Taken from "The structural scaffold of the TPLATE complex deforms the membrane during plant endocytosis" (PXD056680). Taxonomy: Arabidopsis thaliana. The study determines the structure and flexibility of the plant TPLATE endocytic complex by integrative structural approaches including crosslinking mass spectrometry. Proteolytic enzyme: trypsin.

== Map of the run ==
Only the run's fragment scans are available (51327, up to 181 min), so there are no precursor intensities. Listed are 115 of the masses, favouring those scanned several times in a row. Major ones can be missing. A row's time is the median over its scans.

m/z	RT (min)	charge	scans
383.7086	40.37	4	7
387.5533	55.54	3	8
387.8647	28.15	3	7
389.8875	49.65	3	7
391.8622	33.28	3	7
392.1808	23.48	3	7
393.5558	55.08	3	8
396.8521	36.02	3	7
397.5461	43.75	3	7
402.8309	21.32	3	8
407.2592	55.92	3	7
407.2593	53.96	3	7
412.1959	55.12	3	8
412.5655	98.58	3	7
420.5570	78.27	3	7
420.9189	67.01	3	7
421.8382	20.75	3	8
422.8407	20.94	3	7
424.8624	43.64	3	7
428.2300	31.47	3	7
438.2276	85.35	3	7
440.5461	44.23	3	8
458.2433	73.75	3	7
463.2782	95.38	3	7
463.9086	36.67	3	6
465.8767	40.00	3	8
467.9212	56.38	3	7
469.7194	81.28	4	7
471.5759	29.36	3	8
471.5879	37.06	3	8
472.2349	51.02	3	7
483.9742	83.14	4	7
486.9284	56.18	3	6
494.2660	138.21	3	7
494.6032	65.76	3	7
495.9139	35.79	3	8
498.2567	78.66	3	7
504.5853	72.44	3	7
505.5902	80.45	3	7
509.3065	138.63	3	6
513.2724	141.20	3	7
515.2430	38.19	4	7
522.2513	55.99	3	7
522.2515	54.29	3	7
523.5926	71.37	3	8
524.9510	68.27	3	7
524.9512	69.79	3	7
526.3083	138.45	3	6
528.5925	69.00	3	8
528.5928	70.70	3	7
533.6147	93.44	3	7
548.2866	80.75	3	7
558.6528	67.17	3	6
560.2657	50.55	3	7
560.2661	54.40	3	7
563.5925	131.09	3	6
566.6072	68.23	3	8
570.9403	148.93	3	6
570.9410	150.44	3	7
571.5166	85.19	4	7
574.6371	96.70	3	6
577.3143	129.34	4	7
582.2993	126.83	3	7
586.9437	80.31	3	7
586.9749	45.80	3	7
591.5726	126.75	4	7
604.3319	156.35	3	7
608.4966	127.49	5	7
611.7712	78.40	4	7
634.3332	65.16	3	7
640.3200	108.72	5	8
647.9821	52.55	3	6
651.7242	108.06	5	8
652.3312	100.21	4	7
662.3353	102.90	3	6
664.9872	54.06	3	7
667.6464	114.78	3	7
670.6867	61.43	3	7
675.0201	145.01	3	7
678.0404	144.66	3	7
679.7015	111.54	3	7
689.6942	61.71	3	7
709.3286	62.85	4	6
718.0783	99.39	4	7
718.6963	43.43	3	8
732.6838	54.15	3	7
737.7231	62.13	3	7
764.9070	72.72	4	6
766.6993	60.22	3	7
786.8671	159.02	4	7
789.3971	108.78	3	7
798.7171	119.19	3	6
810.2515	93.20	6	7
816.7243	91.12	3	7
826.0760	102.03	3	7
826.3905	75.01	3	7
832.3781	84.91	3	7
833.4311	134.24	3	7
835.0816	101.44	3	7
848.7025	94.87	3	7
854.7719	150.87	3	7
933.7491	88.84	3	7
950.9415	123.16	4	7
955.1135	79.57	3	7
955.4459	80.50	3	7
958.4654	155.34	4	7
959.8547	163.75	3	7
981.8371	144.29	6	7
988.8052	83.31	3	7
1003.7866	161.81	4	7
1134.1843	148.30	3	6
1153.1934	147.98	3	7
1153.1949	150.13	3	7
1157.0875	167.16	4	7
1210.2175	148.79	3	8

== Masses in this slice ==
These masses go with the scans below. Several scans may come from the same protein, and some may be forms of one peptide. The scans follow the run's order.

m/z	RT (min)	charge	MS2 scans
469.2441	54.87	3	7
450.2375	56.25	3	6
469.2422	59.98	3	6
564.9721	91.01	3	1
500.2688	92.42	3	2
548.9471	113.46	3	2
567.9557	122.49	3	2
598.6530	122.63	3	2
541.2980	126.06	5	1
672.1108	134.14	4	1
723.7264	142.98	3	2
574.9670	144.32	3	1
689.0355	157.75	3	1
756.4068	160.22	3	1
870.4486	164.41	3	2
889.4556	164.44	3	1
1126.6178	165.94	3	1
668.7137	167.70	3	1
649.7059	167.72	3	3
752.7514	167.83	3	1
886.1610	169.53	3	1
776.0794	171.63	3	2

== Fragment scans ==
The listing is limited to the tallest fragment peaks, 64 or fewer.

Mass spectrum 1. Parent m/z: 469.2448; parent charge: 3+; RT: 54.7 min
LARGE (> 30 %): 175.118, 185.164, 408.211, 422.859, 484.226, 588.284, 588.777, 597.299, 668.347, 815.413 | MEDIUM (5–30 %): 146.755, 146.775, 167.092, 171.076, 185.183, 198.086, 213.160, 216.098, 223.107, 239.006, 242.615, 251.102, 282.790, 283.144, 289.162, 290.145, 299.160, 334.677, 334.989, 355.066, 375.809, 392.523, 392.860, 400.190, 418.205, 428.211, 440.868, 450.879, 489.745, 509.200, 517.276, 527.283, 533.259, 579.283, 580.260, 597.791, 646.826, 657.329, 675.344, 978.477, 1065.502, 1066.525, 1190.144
Assignments: 175.118 y1 +R | 290.145 y2 +D | 484.226 y3 +H[+57.0215] | 242.615 y3++ | 299.160 y4++ +L | 668.347 y5 +A | 334.677 y5++ | 815.413 y6 +F | 408.211 y6++ | 978.477 y7 +Y | 489.745 y7++ | 1065.502 y8 +S | 533.259 y8++ | 646.826 y10++ +VQ | 213.160 b2 +LV | 588.284 y9-H2O++ | 588.777 y9-NH3++ | 185.164 a2 | 198.086 internal-QS-H2O | 216.098 internal-QS | 223.107 internal-SY-CO | 251.102 internal-SY
Peptide: LVQSYFALH[+57.0215]DR
Conf.: 90%
Source protein: Phosphatidylinositol 3-and 4-kinase family protein with FAT domain-containing protein (TRA1A, F4IPJ1)

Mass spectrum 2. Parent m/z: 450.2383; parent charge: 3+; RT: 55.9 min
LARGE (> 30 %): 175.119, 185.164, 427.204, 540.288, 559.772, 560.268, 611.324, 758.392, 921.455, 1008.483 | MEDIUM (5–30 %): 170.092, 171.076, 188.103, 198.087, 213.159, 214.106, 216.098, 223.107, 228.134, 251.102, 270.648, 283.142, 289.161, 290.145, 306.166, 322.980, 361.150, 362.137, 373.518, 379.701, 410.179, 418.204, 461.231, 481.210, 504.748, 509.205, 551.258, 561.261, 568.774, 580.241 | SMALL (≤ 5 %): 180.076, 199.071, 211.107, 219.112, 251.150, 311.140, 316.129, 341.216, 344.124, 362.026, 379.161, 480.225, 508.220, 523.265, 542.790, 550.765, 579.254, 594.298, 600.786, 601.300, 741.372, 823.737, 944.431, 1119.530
Compared with scan 1, the neutral mass is about 57.02 Da lighter. Shared peaks include that scan's b2, y1 and y2. Shifted by that mass, divided by the ion's charge: that scan's y3 to 427.204, y3++ to 214.106, y4++ to 270.648, y5 to 611.324, y5++ to 306.166.
Assignments: 175.119 y1 +R | 290.145 y2 +D | 427.204 y3 +H | 214.106 y3++ | 540.288 y4 +L | 270.648 y4++ | 611.324 y5 +A | 306.166 y5++ | 758.392 y6 +F | 379.701 y6++ | 921.455 y7 +Y | 461.231 y7++ | 1008.483 y8 +S | 504.748 y8++ | 568.774 y9++ +Q | 213.159 b2 +LV | 341.216 b3 +Q | 410.179 y3-NH3 | 523.265 y4-NH3 | 594.298 y5-NH3 | 741.372 y6-NH3 | 1119.530 y9-NH3 | 559.772 y9-H2O++ | 560.268 y9-NH3++ | 185.164 a2 | 188.103 internal-QS-CO | 198.087 internal-QS-H2O | 216.098 internal-QS | 219.112 internal-FA | 223.107 internal-SY-CO | 228.134 internal-VQ | 251.102 internal-SY | 251.150 internal-LH | 283.142 internal-YF-CO | 311.140 internal-YF | 361.150 internal-QSY-H2O | 379.161 internal-QSY
Peptide: LVQSYFALHDR
Conf.: 99%
Source protein: Phosphatidylinositol 3-and 4-kinase family protein with FAT domain-containing protein (TRA1A, F4IPJ1)

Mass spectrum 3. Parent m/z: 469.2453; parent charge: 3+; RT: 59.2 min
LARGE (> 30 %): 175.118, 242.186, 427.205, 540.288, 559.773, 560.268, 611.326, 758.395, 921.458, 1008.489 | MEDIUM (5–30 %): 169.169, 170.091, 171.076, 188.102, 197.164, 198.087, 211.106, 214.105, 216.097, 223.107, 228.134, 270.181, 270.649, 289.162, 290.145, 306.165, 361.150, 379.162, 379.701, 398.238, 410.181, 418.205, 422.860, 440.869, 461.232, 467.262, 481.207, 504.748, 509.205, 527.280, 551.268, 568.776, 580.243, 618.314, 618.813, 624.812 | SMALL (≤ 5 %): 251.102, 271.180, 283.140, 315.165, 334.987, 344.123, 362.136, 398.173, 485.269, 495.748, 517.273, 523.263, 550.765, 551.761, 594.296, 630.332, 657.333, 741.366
Against scan 2, the neutral mass is about 57.02 Da heavier. Shared peaks include scan 2's y5++, y6, y6++, y7, y7++, y8, y8++ and y9++. Moved by the same mass: that scan's b2 to 270.181, b3 to 398.238.
Assignments: 175.118 y1 +R | 290.145 y2 +D | 427.205 y3 +H | 214.105 y3++ | 540.288 y4 +L | 270.649 y4++ | 611.326 y5 +A | 306.165 y5++ | 758.395 y6 +F | 379.701 y6++ | 921.458 y7 +Y | 461.232 y7++ | 1008.489 y8 +S | 504.748 y8++ | 568.776 y9++ +Q | 618.314 y10++ +V | 270.181 b2 +[+57.0215]-LV | 398.238 b3 +Q | 485.269 b4 +S | 410.181 y3-NH3 | 523.263 y4-NH3 | 594.296 y5-NH3 | 741.366 y6-NH3 | 495.748 y8-H2O++ | 559.773 y9-H2O++ | 560.268 y9-NH3++ | 467.262 b4-H2O | 242.186 a2 | 188.102 internal-QS-CO | 198.087 internal-QS-H2O | 216.097 internal-QS | 223.107 internal-SY-CO | 228.134 internal-VQ | 251.102 internal-SY | 315.165 internal-VQS | 361.150 internal-QSY-H2O | 379.162 internal-QSY | 398.173 internal-SYF | 618.813 y10++ iso1
Peptide: [+57.0215]-LVQSYFALHDR
Conf.: 85%
Other candidates: another sequence or form (15%)
Source protein: Phosphatidylinositol 3-and 4-kinase family protein with FAT domain-containing protein (TRA1A, F4IPJ1)

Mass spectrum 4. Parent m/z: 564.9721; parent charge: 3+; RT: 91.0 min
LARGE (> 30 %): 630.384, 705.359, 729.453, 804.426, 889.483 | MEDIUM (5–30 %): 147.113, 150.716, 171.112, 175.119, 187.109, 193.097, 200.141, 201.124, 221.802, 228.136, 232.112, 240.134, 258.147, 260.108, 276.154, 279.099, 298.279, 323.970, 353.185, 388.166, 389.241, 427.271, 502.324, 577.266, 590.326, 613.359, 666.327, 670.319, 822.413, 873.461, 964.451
Assignments: 147.113 y1 +K | 276.154 y2 +E | 389.241 y3 +L | 502.324 y4 +I | 630.384 y5 +Q | 729.453 y6 +V | 889.483 y7 +C[+57.0215] | 427.271 b4 | 590.326 b5 +Y | 705.359 b6 +D | 353.185 b6++ | 804.426 b7 +V | 964.451 b8 +C[+57.0215] | 258.147 y2-H2O | 613.359 y5-NH3 | 240.134 b2-NH3 | 171.112 internal-GL | 200.141 internal-VQ-CO | 228.136 internal-VQ | 232.112 internal-VC[+57.0215]-CO | 260.108 internal-VC[+57.0215] | 279.099 internal-YD | 388.166 internal-C[+57.0215]VQ
Peptide: KQGLYDVC[+57.0215]VQILEK
Conf.: 99%
Source protein: Phosphatidylinositol 3-and 4-kinase family protein with FAT domain-containing protein (TRA1A, F4IPJ1)

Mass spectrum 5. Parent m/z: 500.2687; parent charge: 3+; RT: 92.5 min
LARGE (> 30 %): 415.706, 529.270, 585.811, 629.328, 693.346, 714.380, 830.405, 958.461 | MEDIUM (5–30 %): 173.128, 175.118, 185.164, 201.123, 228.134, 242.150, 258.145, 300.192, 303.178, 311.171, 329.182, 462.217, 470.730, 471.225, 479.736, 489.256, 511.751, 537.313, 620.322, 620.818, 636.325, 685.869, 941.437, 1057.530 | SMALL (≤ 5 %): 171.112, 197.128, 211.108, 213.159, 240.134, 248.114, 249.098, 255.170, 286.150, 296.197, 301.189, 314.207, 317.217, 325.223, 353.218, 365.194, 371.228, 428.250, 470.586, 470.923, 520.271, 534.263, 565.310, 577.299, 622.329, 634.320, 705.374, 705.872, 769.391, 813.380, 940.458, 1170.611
Assignments: 175.118 y1 +R | 303.178 y2 +Q | 489.256 y3 +W | 636.325 y4 +F | 693.346 y5 +G | 830.405 y6 +H | 415.706 y6++ | 958.461 y7 +Q | 479.736 y7++ | 1057.530 y8 +V | 529.270 y8++ | 1170.611 y9 +L | 585.811 y9++ | 629.328 y10++ +S | 685.869 y11++ +L | 714.380 y12++ +G | 242.150 b3 +AGL | 329.182 b4 +S | 286.150 y2-NH3 | 813.380 y6-NH3 | 941.437 y7-NH3 | 471.225 y7-NH3++ | 577.299 y9-NH3++ | 620.322 y10-H2O++ | 620.818 y10-NH3++ | 705.374 y12-H2O++ | 705.872 y12-NH3++ | 311.171 b4-H2O | 301.189 a4 | 171.112 internal-GL | 173.128 internal-LS-CO | 185.164 internal-LV-CO | 201.123 internal-LS | 213.159 internal-LV | 228.134 internal-VQ | 240.134 internal-GLS-H2O | 258.145 internal-GLS | 296.197 internal-LSL-H2O | 300.192 internal-SLV | 314.207 internal-LSL | 365.194 internal-VQH | 371.228 internal-GLSL | 428.250 internal-SLVQ
Peptide: AGLSLVQHGFWQR
Conf.: 99%
Source protein: Phosphatidylinositol 3-and 4-kinase family protein with FAT domain-containing protein (TRA1A, F4IPJ1)

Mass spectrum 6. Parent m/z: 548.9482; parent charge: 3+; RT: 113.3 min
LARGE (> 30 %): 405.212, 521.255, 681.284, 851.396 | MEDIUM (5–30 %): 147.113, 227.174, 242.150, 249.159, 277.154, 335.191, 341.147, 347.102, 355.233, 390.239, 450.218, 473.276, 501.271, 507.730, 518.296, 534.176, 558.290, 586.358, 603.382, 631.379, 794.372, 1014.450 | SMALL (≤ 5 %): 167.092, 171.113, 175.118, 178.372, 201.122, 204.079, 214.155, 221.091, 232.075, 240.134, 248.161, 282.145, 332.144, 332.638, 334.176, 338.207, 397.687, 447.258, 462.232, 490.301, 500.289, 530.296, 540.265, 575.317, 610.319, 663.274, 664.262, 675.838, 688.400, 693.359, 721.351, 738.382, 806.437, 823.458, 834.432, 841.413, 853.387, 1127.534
Assignments: 147.113 y1 +K | 248.161 y2 +T | 335.191 y3 +S | 450.218 y4 +D | 521.255 y5 +A | 681.284 y6 +C[+57.0215] | 341.147 y6++ | 794.372 y7 +L | 397.687 y7++ | 851.396 y8 +G | 1014.450 y9 +Y | 507.730 y9++ | 1127.534 y10 +L | 277.154 b2 +YL | 405.212 b3 +Q | 518.296 b4 +L | 631.379 b5 +L | 663.274 y6-H2O | 664.262 y6-NH3 | 332.144 y6-H2O++ | 675.838 y12-H2O++ | 500.289 b4-H2O | 501.271 b4-NH3 | 834.432 b7-NH3 | 249.159 a2 | 490.301 a4 | 603.382 a5 | 171.113 internal-GL | 204.079 internal-C[+57.0215]A-CO | 214.155 internal-LQ-CO | 221.091 internal-YG | 227.174 internal-LL | 232.075 internal-C[+57.0215]A | 242.150 internal-LQ | 334.176 internal-LYG | 347.102 internal-C[+57.0215]AD | 355.233 internal-LQL | 390.239 internal-LLY | 447.258 internal-LLYG
Peptide: YLQLLYGLC[+57.0215]ADSTK
Conf.: 99%
Source protein: Phosphatidylinositol 3-and 4-kinase family protein with FAT domain-containing protein (TRA1A, F4IPJ1)

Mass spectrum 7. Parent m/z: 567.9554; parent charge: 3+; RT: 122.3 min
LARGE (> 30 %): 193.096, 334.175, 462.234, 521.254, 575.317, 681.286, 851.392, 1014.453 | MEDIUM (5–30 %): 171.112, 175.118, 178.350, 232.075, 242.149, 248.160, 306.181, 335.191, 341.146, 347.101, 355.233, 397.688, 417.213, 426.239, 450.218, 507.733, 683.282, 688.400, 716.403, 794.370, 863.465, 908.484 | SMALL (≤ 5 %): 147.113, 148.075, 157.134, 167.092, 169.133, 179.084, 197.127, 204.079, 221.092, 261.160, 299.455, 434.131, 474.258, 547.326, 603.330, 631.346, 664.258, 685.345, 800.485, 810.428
Against scan 6, the neutral mass is about 57.02 Da heavier. Recurring here: that scan's y5, y6, y6++, y7, y7++, y8, y9 and y9++. Shifted by that mass: that scan's b2 to 334.175, b3 to 462.234, b4 to 575.317, b5 to 688.400.
Assignments: 147.113 y1 +K | 248.160 y2 +T | 335.191 y3 +S | 450.218 y4 +D | 521.254 y5 +A | 681.286 y6 +C[+57.0215] | 341.146 y6++ | 794.370 y7 +L | 397.688 y7++ | 851.392 y8 +G | 1014.453 y9 +Y | 507.733 y9++ | 221.092 b1 +[+57.0215]-Y | 334.175 b2 +L | 462.234 b3 +Q | 575.317 b4 +L | 688.400 b5 +L | 908.484 b7 +YG | 664.258 y6-NH3 | 193.096 a1 | 306.181 a2 | 547.326 a4 | 171.112 internal-GL | 204.079 internal-C[+57.0215]A-CO | 232.075 internal-C[+57.0215]A | 242.149 internal-LQ | 347.101 internal-C[+57.0215]AD | 355.233 internal-LQL | 434.131 internal-C[+57.0215]ADS
Peptide: [+57.0215]-YLQLLYGLC[+57.0215]ADSTK
Conf.: 90%
Source protein: Phosphatidylinositol 3-and 4-kinase family protein with FAT domain-containing protein (TRA1A, F4IPJ1)

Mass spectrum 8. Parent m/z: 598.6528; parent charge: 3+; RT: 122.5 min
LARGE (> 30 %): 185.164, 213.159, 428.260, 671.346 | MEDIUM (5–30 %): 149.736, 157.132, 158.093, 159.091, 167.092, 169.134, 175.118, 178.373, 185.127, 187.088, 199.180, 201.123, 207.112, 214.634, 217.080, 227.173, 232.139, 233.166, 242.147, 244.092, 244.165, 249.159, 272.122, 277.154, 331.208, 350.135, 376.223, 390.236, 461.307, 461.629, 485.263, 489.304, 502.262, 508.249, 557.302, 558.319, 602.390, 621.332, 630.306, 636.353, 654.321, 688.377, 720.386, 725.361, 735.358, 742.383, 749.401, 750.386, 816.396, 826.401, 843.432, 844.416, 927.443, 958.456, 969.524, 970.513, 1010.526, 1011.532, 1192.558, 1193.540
Assignments: 175.118 y1 +R | 232.139 y2 +G | 331.208 y3 +V | 428.260 y4 +P | 214.634 y4++ | 557.302 y5 +E | 671.346 y6 +N | 742.383 y7 +A | 843.432 y8 +T | 958.456 y9 +D | 1192.558 y11 +SF | 213.159 b2 +VL | 376.223 b3 +Y | 489.304 b4 +L | 602.390 b5 +L | 158.093 y1-NH3 | 654.321 y6-NH3 | 725.361 y7-NH3 | 826.401 y8-NH3 | 185.164 a2 | 461.307 a4 | 199.180 internal-LL-CO | 201.123 internal-LS | 217.080 internal-DT | 227.173 internal-LL | 244.092 internal-NE | 249.159 internal-LY-CO | 277.154 internal-LY | 350.135 internal-SFD | 390.236 internal-LYL
Peptide: VLYLLSFDTANEPVGR
Conf.: 99%
Source protein: Phosphatidylinositol 3-and 4-kinase family protein with FAT domain-containing protein (TRA1A, F4IPJ1)

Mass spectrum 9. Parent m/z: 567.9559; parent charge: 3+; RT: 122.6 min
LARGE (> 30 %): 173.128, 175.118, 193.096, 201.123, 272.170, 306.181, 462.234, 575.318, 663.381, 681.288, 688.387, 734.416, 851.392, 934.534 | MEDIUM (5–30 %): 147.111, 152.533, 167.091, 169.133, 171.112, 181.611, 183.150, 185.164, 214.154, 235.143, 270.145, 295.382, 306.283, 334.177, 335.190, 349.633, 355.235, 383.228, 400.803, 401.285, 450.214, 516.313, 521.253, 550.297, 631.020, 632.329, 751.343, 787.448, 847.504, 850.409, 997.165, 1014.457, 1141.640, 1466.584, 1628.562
Same precursor as scan 7 and at about the same time. Recurring here: scan 7's b4, y1, y3, y4, y5, y6, y8 and y9.
Assignments: 147.111 y1 +K | 335.190 y3 +ST | 450.214 y4 +D | 521.253 y5 +A | 681.288 y6 +C[+57.0215] | 851.392 y8 +GL | 1014.457 y9 +Y | 334.177 b2 +[+57.0215]-YL | 462.234 b3 +Q | 575.318 b4 +L | 193.096 a1 | 306.181 a2 | 355.235 internal-LQL
Peptide: [+57.0215]-YLQLLYGLC[+57.0215]ADSTK
Conf.: 75%
Other candidates: another sequence or form (25%)
Source protein: Phosphatidylinositol 3-and 4-kinase family protein with FAT domain-containing protein (TRA1A, F4IPJ1), if the peptide is right

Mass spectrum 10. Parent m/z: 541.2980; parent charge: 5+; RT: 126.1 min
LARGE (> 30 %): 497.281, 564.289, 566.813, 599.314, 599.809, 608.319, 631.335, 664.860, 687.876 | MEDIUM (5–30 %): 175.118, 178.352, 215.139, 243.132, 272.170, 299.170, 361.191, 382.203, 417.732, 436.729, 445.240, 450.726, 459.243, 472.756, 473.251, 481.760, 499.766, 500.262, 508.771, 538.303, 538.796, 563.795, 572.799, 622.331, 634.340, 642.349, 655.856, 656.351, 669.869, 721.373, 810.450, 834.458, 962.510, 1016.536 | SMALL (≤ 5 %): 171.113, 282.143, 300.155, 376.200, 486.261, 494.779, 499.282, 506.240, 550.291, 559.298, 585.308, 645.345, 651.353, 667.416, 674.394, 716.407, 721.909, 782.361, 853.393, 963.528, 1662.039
Assignments: 175.118 y1 +R | 272.170 y2 +P | 497.281 y4 +PQ | 634.340 y5 +H | 721.373 y6 +S | 361.191 y6++ | 834.458 y7 +L | 417.732 y7++ | 962.510 y8 +Q | 481.760 y8++ | 538.303 y9++ +L | 566.813 y10++ +G | 631.335 y11++ +E | 687.876 y12++ +L | 1016.536 b9 | 508.771 b9++ | 572.799 b10++ +Q | 382.203 b10+++ | 608.319 b11++ +A | 664.860 b12++ +L | 472.756 y8-H2O++ | 473.251 y8-NH3++ | 622.331 y11-H2O++ | 450.726 b8-NH3++ | 499.766 b9-H2O++ | 500.262 b9-NH3++ | 563.795 b10-H2O++ | 564.289 b10-NH3++ | 599.314 b11-H2O++ | 599.809 b11-NH3++ | 655.856 b12-H2O++ | 656.351 b12-NH3++ | 171.113 internal-GL | 215.139 internal-LE-CO | 243.132 internal-LE | 282.143 internal-LEG-H2O | 299.170 internal-VQA | 300.155 internal-LEG
Peptide: QQGHRPNVVQALLEGLQLSHPQPR
Conf.: 99%
Source protein: Phosphatidylinositol 3-and 4-kinase family protein with FAT domain-containing protein (TRA1A, F4IPJ1)

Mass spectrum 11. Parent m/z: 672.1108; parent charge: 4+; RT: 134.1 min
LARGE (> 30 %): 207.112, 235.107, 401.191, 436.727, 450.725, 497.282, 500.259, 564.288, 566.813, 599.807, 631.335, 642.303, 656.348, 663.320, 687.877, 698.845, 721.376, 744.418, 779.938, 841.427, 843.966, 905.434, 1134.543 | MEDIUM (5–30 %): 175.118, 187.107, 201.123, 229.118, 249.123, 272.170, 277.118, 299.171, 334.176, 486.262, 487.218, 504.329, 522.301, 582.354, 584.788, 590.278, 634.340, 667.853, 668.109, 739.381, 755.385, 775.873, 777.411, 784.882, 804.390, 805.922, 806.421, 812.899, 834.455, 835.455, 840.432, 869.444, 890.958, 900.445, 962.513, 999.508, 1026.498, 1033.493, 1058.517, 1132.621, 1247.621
Against scan 10, this peptide measures about 17.04 Da lighter. Recurring here: scan 10's y4, y5, y6, y7, y8, y10++, y11++ and y12++. Shifted by that mass, divided by the ion's charge: scan 10's b9 to 999.508, b9++ to 500.259, b10++ to 564.288, b11++ to 599.807, b12++ to 656.348.
Assignments: 175.118 y1 +R | 272.170 y2 +P | 497.282 y4 +PQ | 634.340 y5 +H | 721.376 y6 +S | 834.455 y7 +L | 962.513 y8 +Q | 1132.621 y10 +GL | 566.813 y10++ | 631.335 y11++ +E | 687.877 y12++ +L | 744.418 y13++ +L | 779.938 y14++ +A | 843.966 y15++ +Q | 590.278 b5 | 401.191 b7++ +PN | 900.445 b8 +V | 450.725 b8++ | 999.508 b9 +V | 500.259 b9++ | 564.288 b10++ +Q | 599.807 b11++ +A | 656.348 b12++ +L | 777.411 b14++ +LE | 805.922 b15++ +G | 835.455 y15-NH3++ | 667.853 precursor-NH3++++ | 201.123 internal-LS | 299.171 internal-VQA | 668.109 precursor-NH3++++ iso1 | 806.421 b15++ iso1
Peptide: [-17.0265]-QQGHRPNVVQALLEGLQLSHPQPR
Conf.: 99%
Source protein: Phosphatidylinositol 3-and 4-kinase family protein with FAT domain-containing protein (TRA1A, F4IPJ1)

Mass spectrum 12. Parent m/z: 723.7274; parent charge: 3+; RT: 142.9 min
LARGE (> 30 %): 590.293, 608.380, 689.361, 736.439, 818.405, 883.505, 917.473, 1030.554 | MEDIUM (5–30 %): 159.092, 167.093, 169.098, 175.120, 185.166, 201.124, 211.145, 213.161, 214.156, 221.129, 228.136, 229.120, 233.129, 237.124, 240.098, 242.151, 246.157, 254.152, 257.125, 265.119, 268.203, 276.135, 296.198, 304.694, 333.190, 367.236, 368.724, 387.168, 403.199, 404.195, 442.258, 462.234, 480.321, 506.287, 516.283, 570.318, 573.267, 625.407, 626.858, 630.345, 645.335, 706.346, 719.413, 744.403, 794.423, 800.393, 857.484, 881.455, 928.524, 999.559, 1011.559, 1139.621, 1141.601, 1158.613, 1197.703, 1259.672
Assignments: 175.120 y1 +R | 246.157 y2 +A | 333.190 y3 +S | 462.234 y4 +E | 590.293 y5 +Q | 689.361 y6 +V | 818.405 y7 +E | 917.473 y8 +V | 1030.554 y9 +L | 1158.613 y10 +Q | 254.152 b2 +[+57.0215]-VP | 367.236 b3 +L | 480.321 b4 +L | 608.380 b5 +Q | 736.439 b6 +Q | 883.505 b7 +F | 1011.559 b8 +Q | 1139.621 b9 +Q | 573.267 y5-NH3 | 800.393 y7-H2O | 719.413 b6-NH3 | 185.166 internal-LV-CO | 201.124 internal-VE-CO | 211.145 internal-PL | 213.161 internal-LV | 214.156 internal-LQ-CO | 228.136 internal-VQ | 229.120 internal-VE | 242.151 internal-LQ | 257.125 internal-QQ | 276.135 internal-QF | 404.195 internal-QQF
Peptide: [+57.0215]-VPLLQQFQQLVEVQESAR
Conf.: 65%
Other candidates: another sequence or form (35%)
Source protein: Phosphatidylinositol 3-and 4-kinase family protein with FAT domain-containing protein (TRA1A, F4IPJ1), if the peptide is right

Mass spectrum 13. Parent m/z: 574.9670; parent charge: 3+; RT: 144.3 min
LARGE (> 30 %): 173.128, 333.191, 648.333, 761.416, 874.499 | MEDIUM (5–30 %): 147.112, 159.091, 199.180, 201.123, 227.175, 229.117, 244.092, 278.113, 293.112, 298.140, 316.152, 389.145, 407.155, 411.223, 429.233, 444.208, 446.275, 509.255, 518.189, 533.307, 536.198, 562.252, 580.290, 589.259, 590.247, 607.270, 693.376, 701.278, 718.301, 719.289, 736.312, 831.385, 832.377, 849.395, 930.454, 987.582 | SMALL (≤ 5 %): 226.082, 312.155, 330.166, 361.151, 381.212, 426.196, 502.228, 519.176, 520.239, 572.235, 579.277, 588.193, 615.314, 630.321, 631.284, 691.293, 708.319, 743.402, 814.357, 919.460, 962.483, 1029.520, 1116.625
Assignments: 147.112 y1 +K | 333.191 y2 +W | 446.275 y3 +L | 533.307 y4 +S | 648.333 y5 +D | 761.416 y6 +L | 381.212 y6++ | 874.499 y7 +L | 987.582 y8 +I | 1116.625 y9 +E | 201.123 b2 +SI | 330.166 b3 +E | 444.208 b4 +N | 607.270 b5 +Y | 736.312 b6 +E | 849.395 b7 +I | 962.483 b8 +L | 630.321 y5-H2O | 743.402 y6-H2O | 312.155 b3-H2O | 426.196 b4-H2O | 589.259 b5-H2O | 590.247 b5-NH3 | 718.301 b6-H2O | 719.289 b6-NH3 | 831.385 b7-H2O | 832.377 b7-NH3 | 173.128 a2 | 579.277 a5 | 708.319 a6 | 199.180 internal-IL-CO | 226.082 internal-EN-H2O | 227.175 internal-IL | 229.117 internal-LD | 244.092 internal-EN | 278.113 internal-NY | 293.112 internal-YE | 298.140 internal-LDS-H2O | 316.152 internal-LDS | 389.145 internal-ENY-H2O | 407.155 internal-ENY | 429.233 internal-LLDS | 502.228 internal-DSLW | 520.239 internal-IENY | 536.198 internal-ENYE | 159.091 imm. W
Peptide: SIENYEILLDSLWK
Conf.: 90%
Source protein: Phosphatidylinositol 3-and 4-kinase family protein with FAT domain-containing protein (TRA1A, F4IPJ1)

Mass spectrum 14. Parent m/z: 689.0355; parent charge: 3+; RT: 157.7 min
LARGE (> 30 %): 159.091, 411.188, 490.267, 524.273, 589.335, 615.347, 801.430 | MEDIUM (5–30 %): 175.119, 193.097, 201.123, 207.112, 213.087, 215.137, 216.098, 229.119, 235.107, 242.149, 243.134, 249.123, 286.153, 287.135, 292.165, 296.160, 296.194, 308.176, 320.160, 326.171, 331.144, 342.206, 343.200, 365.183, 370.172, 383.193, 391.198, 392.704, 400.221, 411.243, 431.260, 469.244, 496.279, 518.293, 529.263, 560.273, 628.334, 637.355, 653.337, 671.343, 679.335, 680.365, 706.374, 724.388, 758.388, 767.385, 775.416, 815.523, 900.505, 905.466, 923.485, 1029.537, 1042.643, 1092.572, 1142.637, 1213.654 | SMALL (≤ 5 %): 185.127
Assignments: 431.260 y4 | 518.293 y5 +S | 615.347 y6 +P | 308.176 y6++ | 801.430 y7 +W | 1029.537 y9 +EV | 1213.654 y11 +AL | 296.160 b3 +[-17.0265]-QAL | 411.188 b4 +D | 524.273 b5 +L | 637.355 b6 +L | 724.388 b7 +S | 923.485 b9 +QA | 343.200 y3-NH3 | 392.704 y7-NH3++ | 706.374 b7-H2O | 905.466 b9-H2O | 383.193 a4 | 496.279 a5 | 185.127 internal-AL | 201.123 internal-LS | 215.137 internal-LE-CO | 216.098 internal-SQ | 229.119 internal-LD | 243.134 internal-LE | 286.153 internal-VW | 287.135 internal-SQA | 370.172 internal-PSAN | 400.221 internal-LSQA | 469.244 internal-PSANV | 159.091 imm. W
Peptide: [-17.0265]-QALDLLSQALEVWPSANVK
Conf.: 99%
Source protein: Phosphatidylinositol 3-and 4-kinase family protein with FAT domain-containing protein (TRA1A, F4IPJ1)

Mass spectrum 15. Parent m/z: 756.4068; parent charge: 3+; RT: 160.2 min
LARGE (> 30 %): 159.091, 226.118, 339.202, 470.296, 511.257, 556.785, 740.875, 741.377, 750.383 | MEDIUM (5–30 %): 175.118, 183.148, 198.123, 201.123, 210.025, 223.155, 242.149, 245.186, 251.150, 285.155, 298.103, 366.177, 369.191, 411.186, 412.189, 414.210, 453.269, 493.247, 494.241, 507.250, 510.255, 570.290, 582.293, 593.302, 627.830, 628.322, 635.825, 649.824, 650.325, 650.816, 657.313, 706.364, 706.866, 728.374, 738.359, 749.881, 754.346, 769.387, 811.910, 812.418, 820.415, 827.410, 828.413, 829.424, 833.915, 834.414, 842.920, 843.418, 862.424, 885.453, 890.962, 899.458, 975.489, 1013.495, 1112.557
Assignments: 245.186 y2 +LL | 470.296 y4 +PQ | 251.150 b2 +HL | 366.177 b3 +D | 593.302 b5 +QV | 827.410 b7 +PH | 414.210 b7++ | 1013.495 b8 +W | 507.250 b8++ | 1112.557 b9 +V | 556.785 b9++ | 649.824 b10++ +W | 706.364 b11++ +L | 749.881 b12++ +S | 842.920 b13++ +W | 899.458 b14++ +I | 453.269 y4-NH3 | 740.875 b12-H2O++ | 833.915 b13-H2O++ | 834.414 b13-NH3++ | 223.155 a2 | 198.123 internal-PQ-CO | 201.123 internal-LS | 226.118 internal-PQ | 242.149 internal-QL | 339.202 internal-IPQ | 159.091 imm. W | 650.325 b10++ iso1 | 706.866 b11++ iso1 | 741.377 b12-H2O++ iso1 | 750.383 b12++ iso1 | 843.418 b13++ iso1
Peptide: HLDQVPHWVWLSWIPQLL
Conf.: 99%
Source protein: Phosphatidylinositol 3-and 4-kinase family protein with FAT domain-containing protein (TRA1A, F4IPJ1)

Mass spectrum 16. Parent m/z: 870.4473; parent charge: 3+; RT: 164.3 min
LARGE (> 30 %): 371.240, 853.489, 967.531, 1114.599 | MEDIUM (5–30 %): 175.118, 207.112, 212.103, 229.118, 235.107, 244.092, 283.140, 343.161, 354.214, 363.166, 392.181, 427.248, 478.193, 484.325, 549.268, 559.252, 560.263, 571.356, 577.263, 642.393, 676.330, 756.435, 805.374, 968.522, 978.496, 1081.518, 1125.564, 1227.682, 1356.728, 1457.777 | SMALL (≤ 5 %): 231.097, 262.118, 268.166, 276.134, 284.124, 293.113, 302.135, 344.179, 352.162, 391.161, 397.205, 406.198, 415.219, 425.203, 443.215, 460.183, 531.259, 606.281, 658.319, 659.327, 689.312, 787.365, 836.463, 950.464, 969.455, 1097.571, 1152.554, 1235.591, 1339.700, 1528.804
Assignments: 175.118 y1 +R | 371.240 y3 +PV | 484.325 y4 +I | 571.356 y5 +S | 642.393 y6 +A | 756.435 y7 +N | 853.489 y8 +P | 427.248 y8++ | 967.531 y9 +N | 1114.599 y10 +F | 1227.682 y11 +L | 1356.728 y12 +E | 1457.777 y13 +T | 1528.804 y14 +A | 235.107 b2 +SF | 363.166 b3 +Q | 478.193 b4 +D | 577.263 b5 +V | 676.330 b6 +V | 805.374 b7 +E | 1081.518 b9 +YL | 1152.554 b10 +A | 354.214 y3-NH3 | 836.463 y8-NH3 | 1097.571 y10-NH3 | 1339.700 y12-NH3 | 460.183 b4-H2O | 559.252 b5-H2O | 658.319 b6-H2O | 787.365 b7-H2O | 1235.591 b11-H2O | 207.112 a2 | 549.268 a5 | 212.103 internal-NP | 229.118 internal-VE | 231.097 internal-TE | 244.092 internal-QD | 262.118 internal-FN | 276.134 internal-FQ | 283.140 internal-PNA | 284.124 internal-ATE-H2O | 293.113 internal-EY | 302.135 internal-ATE | 343.161 internal-QDV | 344.179 internal-TEL | 391.161 internal-FQD | 392.181 internal-VEY | 406.198 internal-EYL | 415.219 internal-LATE | 443.215 internal-DVVE
Peptide: SFQDVVEYLATELFNPNASIPVR
Conf.: 99%
Source protein: Phosphatidylinositol 3-and 4-kinase family protein with FAT domain-containing protein (TRA1A, F4IPJ1)

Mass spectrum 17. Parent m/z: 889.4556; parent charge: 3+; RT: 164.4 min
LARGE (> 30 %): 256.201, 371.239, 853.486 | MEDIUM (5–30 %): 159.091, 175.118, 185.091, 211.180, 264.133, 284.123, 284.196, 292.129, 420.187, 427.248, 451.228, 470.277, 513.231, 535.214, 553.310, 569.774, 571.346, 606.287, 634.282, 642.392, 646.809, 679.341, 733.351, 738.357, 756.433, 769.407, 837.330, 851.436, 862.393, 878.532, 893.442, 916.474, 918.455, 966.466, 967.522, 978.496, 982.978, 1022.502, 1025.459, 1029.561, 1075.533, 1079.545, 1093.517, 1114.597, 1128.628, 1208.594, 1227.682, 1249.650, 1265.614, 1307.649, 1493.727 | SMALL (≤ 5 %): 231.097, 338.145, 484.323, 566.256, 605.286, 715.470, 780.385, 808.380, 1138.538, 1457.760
Compared with scan 16, this peptide measures about 57.02 Da heavier. Shared peaks include that scan's y6, y7, y8, y8++, y9, y10, y11 and y13. Shifted by that mass: scan 16's b2 to 292.129, b3 to 420.187, b4 to 535.214, b5 to 634.282, b6 to 733.351.
Assignments: 175.118 y1 +R | 371.239 y3 +PV | 484.323 y4 +I | 642.392 y6 +AS | 756.433 y7 +N | 853.486 y8 +P | 427.248 y8++ | 967.522 y9 +N | 1114.597 y10 +F | 1227.682 y11 +L | 1457.760 y13 +TE | 292.129 b2 +[+57.0215]-SF | 420.187 b3 +Q | 535.214 b4 +D | 634.282 b5 +V | 733.351 b6 +V | 862.393 b7 +E | 1025.459 b8 +Y | 1138.538 b9 +L | 264.133 a2 | 606.287 a5 | 231.097 internal-TE
Peptide: [+57.0215]-SFQDVVEYLATELFNPNASIPVR
Conf.: 65%
Other candidates: another sequence or form (35%)
Source protein: Phosphatidylinositol 3-and 4-kinase family protein with FAT domain-containing protein (TRA1A, F4IPJ1), if the peptide is right

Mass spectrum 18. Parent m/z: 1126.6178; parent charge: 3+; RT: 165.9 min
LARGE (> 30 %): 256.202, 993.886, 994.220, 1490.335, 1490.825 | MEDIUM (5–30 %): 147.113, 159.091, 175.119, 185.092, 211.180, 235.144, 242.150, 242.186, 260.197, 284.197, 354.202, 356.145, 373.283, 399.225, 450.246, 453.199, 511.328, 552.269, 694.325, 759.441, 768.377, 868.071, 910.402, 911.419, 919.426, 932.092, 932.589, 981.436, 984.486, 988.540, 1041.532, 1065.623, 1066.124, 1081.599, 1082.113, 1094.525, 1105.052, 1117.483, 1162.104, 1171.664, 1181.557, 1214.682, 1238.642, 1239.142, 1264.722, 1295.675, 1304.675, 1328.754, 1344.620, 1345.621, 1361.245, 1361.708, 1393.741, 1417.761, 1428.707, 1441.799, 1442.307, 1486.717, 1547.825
Assignments: 147.113 y1 +K | 260.197 y2 +L | 373.283 y3 +L | 932.092 y16++ | 1214.682 y21++ | 1328.754 y23++ +EV | 1441.799 y25++ +PE | 1490.335 y26++ +P | 993.886 y26+++ | 1547.825 y27++ +D | 284.197 b2 +[+57.0215]-LL | 399.225 b3 +D | 242.186 y2-H2O | 1295.675 b22-NH3++ | 256.202 a2 | 356.145 internal-PEE | 453.199 internal-PPEE | 552.269 internal-PPEEV | 932.589 y16++ iso1 | 994.220 y26+++ iso1 | 1442.307 y25++ iso1 | 1490.825 y26++ iso1
Peptide: [+57.0215]-LLDPPEEVSAEYDEPLRIELLQLATLLLK
Conf.: 30%
Other candidates: another sequence or form (70%)
Source protein: Phosphatidylinositol 3-and 4-kinase family protein with FAT domain-containing protein (TRA1A, F4IPJ1), if the peptide is right

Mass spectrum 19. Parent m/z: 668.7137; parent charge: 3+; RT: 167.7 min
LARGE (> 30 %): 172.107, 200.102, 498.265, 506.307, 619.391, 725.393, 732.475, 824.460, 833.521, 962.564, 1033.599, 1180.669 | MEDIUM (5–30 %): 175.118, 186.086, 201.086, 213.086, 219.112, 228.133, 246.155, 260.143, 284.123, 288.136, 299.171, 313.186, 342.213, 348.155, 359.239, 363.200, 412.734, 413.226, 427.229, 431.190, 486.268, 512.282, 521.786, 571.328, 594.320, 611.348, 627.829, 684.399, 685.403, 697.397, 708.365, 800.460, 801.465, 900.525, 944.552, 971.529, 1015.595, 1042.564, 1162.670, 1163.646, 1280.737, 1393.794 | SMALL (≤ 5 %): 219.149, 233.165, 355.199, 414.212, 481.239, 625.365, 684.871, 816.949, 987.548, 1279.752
Assignments: 175.118 y1 +R | 246.155 y2 +A | 359.239 y3 +L | 506.307 y4 +F | 619.391 y5 +L | 732.475 y6 +L | 833.521 y7 +T | 962.564 y8 +E | 1033.599 y9 +A | 1180.669 y10 +F | 697.397 y12++ +NV | 200.102 b2 +[+57.0215]-AA | 313.186 b3 +L | 427.229 b4 +N | 498.265 b5 +A | 611.348 b6 +L | 725.393 b7 +N | 824.460 b8 +V | 971.529 b9 +F | 1042.564 b10 +A | 342.213 y3-NH3 | 944.552 y8-H2O | 1015.595 y9-H2O | 1163.646 y10-NH3 | 481.239 b5-NH3 | 594.320 b6-NH3 | 708.365 b7-NH3 | 172.107 a2 | 186.086 internal-NA | 201.086 internal-AE | 219.112 internal-FA | 228.133 internal-LN | 299.171 internal-ALN | 348.155 internal-FAE
Peptide: [+57.0215]-AALNALNVFAETLLFLAR
Conf.: 30%
Other candidates: another sequence or form (70%)
Source protein: Phosphatidylinositol 3-and 4-kinase family protein with FAT domain-containing protein (TRA1A, F4IPJ1), if the peptide is right

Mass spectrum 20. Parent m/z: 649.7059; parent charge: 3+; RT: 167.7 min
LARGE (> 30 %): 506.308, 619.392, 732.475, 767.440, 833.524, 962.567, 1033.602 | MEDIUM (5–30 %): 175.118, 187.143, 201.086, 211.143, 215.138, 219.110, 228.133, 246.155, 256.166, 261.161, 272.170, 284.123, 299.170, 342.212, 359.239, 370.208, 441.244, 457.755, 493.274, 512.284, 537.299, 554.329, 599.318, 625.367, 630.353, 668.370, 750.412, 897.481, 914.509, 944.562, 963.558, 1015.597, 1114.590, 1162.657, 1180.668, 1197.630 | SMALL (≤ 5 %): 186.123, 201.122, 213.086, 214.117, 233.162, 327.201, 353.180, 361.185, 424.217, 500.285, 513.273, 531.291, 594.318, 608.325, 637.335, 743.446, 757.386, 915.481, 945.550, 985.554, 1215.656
Assignments: 175.118 y1 +R | 246.155 y2 +A | 359.239 y3 +L | 506.308 y4 +F | 619.392 y5 +L | 732.475 y6 +L | 833.524 y7 +T | 962.567 y8 +E | 1033.602 y9 +A | 1180.668 y10 +F | 256.166 b3 +AAL | 370.208 b4 +N | 441.244 b5 +A | 554.329 b6 +L | 668.370 b7 +N | 767.440 b8 +V | 914.509 b9 +F | 985.554 b10 +A | 1114.590 b11 +E | 342.212 y3-NH3 | 944.562 y8-H2O | 1015.597 y9-H2O | 1162.657 y10-H2O | 353.180 b4-NH3 | 424.217 b5-NH3 | 537.299 b6-NH3 | 750.412 b8-NH3 | 897.481 b9-NH3 | 1197.630 b12-H2O | 186.123 internal-NV-CO | 187.143 internal-TL-CO | 201.086 internal-AE | 214.117 internal-NV | 215.138 internal-TL | 228.133 internal-LN | 233.162 internal-LF-CO | 261.161 internal-LF | 299.170 internal-ALN | 327.201 internal-LNV | 361.185 internal-NVF
Peptide: AALNALNVFAETLLFLAR
Conf.: 99%
Source protein: Phosphatidylinositol 3-and 4-kinase family protein with FAT domain-containing protein (TRA1A, F4IPJ1)

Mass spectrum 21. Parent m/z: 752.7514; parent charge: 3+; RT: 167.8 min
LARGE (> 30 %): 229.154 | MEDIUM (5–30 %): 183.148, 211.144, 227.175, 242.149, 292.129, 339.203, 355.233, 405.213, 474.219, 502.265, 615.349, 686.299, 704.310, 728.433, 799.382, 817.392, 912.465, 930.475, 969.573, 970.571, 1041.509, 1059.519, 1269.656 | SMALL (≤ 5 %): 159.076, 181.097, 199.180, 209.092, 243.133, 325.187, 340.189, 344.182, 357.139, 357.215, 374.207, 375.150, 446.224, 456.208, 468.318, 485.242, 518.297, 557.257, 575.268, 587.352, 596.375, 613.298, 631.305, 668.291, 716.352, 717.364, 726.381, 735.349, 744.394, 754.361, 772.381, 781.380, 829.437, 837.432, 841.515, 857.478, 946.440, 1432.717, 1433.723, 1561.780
Assignments: 229.154 y2 +PL | 357.215 y3 +Q | 159.076 b2 +TG | 375.150 b4 +SE | 474.219 b5 +V | 575.268 b6 +T | 704.310 b7 +E | 817.392 b8 +L | 930.475 b9 +L | 1059.519 b10 +E | 1269.656 b12 +PL | 1432.717 b13 +Y | 211.144 y2-H2O | 339.203 y3-H2O | 340.189 y3-NH3 | 357.139 b4-H2O | 456.208 b5-H2O | 557.257 b6-H2O | 686.299 b7-H2O | 799.382 b8-H2O | 912.465 b9-H2O | 1041.509 b10-H2O | 446.224 a5 | 199.180 internal-LL-CO | 227.175 internal-LL | 242.149 internal-QL | 243.133 internal-EL | 292.129 internal-YQ | 344.182 internal-TEL | 355.233 internal-QLL | 374.207 internal-PLY | 405.213 internal-LYQ | 468.318 internal-QLLL | 502.265 internal-PLYQ | 518.297 internal-LYQL | 615.349 internal-PLYQL | 728.433 internal-PLYQLL | 1433.723 b13 iso1
Peptide: TGSEVTELLEPLYQLLLQPL
Conf.: 99%
Source protein: Phosphatidylinositol 3-and 4-kinase family protein with FAT domain-containing protein (TRA1A, F4IPJ1)

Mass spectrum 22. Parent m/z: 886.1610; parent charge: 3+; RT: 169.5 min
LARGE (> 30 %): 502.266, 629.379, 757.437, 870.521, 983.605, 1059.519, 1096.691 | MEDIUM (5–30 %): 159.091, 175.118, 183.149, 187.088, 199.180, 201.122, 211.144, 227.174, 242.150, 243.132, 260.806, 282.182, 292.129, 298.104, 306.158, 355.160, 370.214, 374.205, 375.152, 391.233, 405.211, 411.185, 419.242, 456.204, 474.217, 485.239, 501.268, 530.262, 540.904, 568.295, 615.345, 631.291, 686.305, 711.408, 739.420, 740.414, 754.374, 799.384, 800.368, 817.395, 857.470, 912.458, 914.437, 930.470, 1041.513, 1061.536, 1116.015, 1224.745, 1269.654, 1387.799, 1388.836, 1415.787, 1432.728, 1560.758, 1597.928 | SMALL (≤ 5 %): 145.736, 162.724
Against scan 21, this peptide measures about 400.23 Da heavier. Recurring here: that scan's b4, b5, b8, b9, b10, b12 and b13. Moved by the same mass: that scan's y2 to 629.379 (y5 here), y3 to 757.437 (y6 here).
Assignments: 175.118 y1 +R | 306.158 y2 +M | 419.242 y3 +I | 629.379 y5 +PL | 757.437 y6 +Q | 870.521 y7 +L | 983.605 y8 +L | 1096.691 y9 +L | 1224.745 y10 +Q | 1387.799 y11 +Y | 1597.928 y13 +PL | 375.152 b4 | 474.217 b5 +V | 817.395 b8 +TEL | 930.470 b9 +L | 1059.519 b10 +E | 1269.654 b12 +PL | 1432.728 b13 +Y | 1560.758 b14 +Q | 740.414 y6-NH3 | 456.204 b5-H2O | 686.305 b7-H2O | 799.384 b8-H2O | 912.458 b9-H2O | 1041.513 b10-H2O | 183.149 internal-PL-CO | 199.180 internal-LL-CO | 201.122 internal-VT | 211.144 internal-PL | 227.174 internal-LL | 242.150 internal-QL | 243.132 internal-EL | 292.129 internal-YQ | 374.205 internal-PLY | 405.211 internal-LYQ | 502.266 internal-PLYQ | 615.345 internal-PLYQL
Peptide: TGSEVTELLEPLYQLLLQPLIMR
Conf.: 99%
Source protein: Phosphatidylinositol 3-and 4-kinase family protein with FAT domain-containing protein (TRA1A, F4IPJ1)

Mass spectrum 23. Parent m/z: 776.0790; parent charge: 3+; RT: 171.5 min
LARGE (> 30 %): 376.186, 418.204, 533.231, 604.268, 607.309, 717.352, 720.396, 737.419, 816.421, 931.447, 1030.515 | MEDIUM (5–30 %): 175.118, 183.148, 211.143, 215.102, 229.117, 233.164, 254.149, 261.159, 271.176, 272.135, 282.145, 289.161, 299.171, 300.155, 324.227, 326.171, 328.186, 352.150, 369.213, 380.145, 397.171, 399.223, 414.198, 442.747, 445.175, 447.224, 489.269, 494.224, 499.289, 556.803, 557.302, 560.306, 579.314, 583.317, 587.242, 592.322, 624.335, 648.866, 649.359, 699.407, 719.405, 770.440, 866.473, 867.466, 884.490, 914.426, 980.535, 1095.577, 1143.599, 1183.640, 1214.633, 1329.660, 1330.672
Assignments: no assignments
Peptide: none found

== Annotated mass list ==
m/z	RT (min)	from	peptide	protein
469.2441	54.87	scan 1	LVQSYFALH[+57.0215]DR	TRA1A
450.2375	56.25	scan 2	LVQSYFALHDR	TRA1A
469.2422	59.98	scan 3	[+57.0215]-LVQSYFALHDR	TRA1A
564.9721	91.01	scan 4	KQGLYDVC[+57.0215]VQILEK	TRA1A
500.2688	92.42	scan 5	AGLSLVQHGFWQR	TRA1A
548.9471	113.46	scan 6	YLQLLYGLC[+57.0215]ADSTK	TRA1A
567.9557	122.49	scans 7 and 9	[+57.0215]-YLQLLYGLC[+57.0215]ADSTK	TRA1A
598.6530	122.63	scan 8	VLYLLSFDTANEPVGR	TRA1A
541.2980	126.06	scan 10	QQGHRPNVVQALLEGLQLSHPQPR	TRA1A
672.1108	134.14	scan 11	[-17.0265]-QQGHRPNVVQALLEGLQLSHPQPR	TRA1A
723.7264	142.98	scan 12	[+57.0215]-VPLLQQFQQLVEVQESAR (uncertain)	TRA1A, if the peptide is right
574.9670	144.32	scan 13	SIENYEILLDSLWK	TRA1A
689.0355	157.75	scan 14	[-17.0265]-QALDLLSQALEVWPSANVK	TRA1A
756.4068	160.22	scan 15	HLDQVPHWVWLSWIPQLL	TRA1A
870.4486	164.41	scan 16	SFQDVVEYLATELFNPNASIPVR	TRA1A
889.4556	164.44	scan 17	[+57.0215]-SFQDVVEYLATELFNPNASIPVR (uncertain)	TRA1A, if the peptide is right
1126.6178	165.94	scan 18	[+57.0215]-LLDPPEEVSAEYDEPLRIELLQLATLLLK (only a guess)	TRA1A, if the peptide is right
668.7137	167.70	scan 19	[+57.0215]-AALNALNVFAETLLFLAR (only a guess)	TRA1A, if the peptide is right
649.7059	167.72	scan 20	AALNALNVFAETLLFLAR	TRA1A
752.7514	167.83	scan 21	TGSEVTELLEPLYQLLLQPL	TRA1A
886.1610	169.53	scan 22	TGSEVTELLEPLYQLLLQPLIMR	TRA1A
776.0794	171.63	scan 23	not assigned	-

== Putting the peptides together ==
- Scans 1, 2, 3, 4, 5, 6, 7, 8, 10, 11, 13, 14, 15, 16, 20, 21 and 22: 13 peptides of Phosphatidylinositol 3-and 4-kinase family protein with FAT domain-containing protein (TRA1A, F4IPJ1). These scans cover residues 1055-1072, 1203-1225, 1239-1261, 2107-2125, 2416-2429, 2626-2649, 2717-2729, 2781-2794, 2819-2829, 2978-2991, 3124-3139 and 3144-3161 of its 3858 residues. Scans 9, 12, 17, 18 and 19 may belong here too.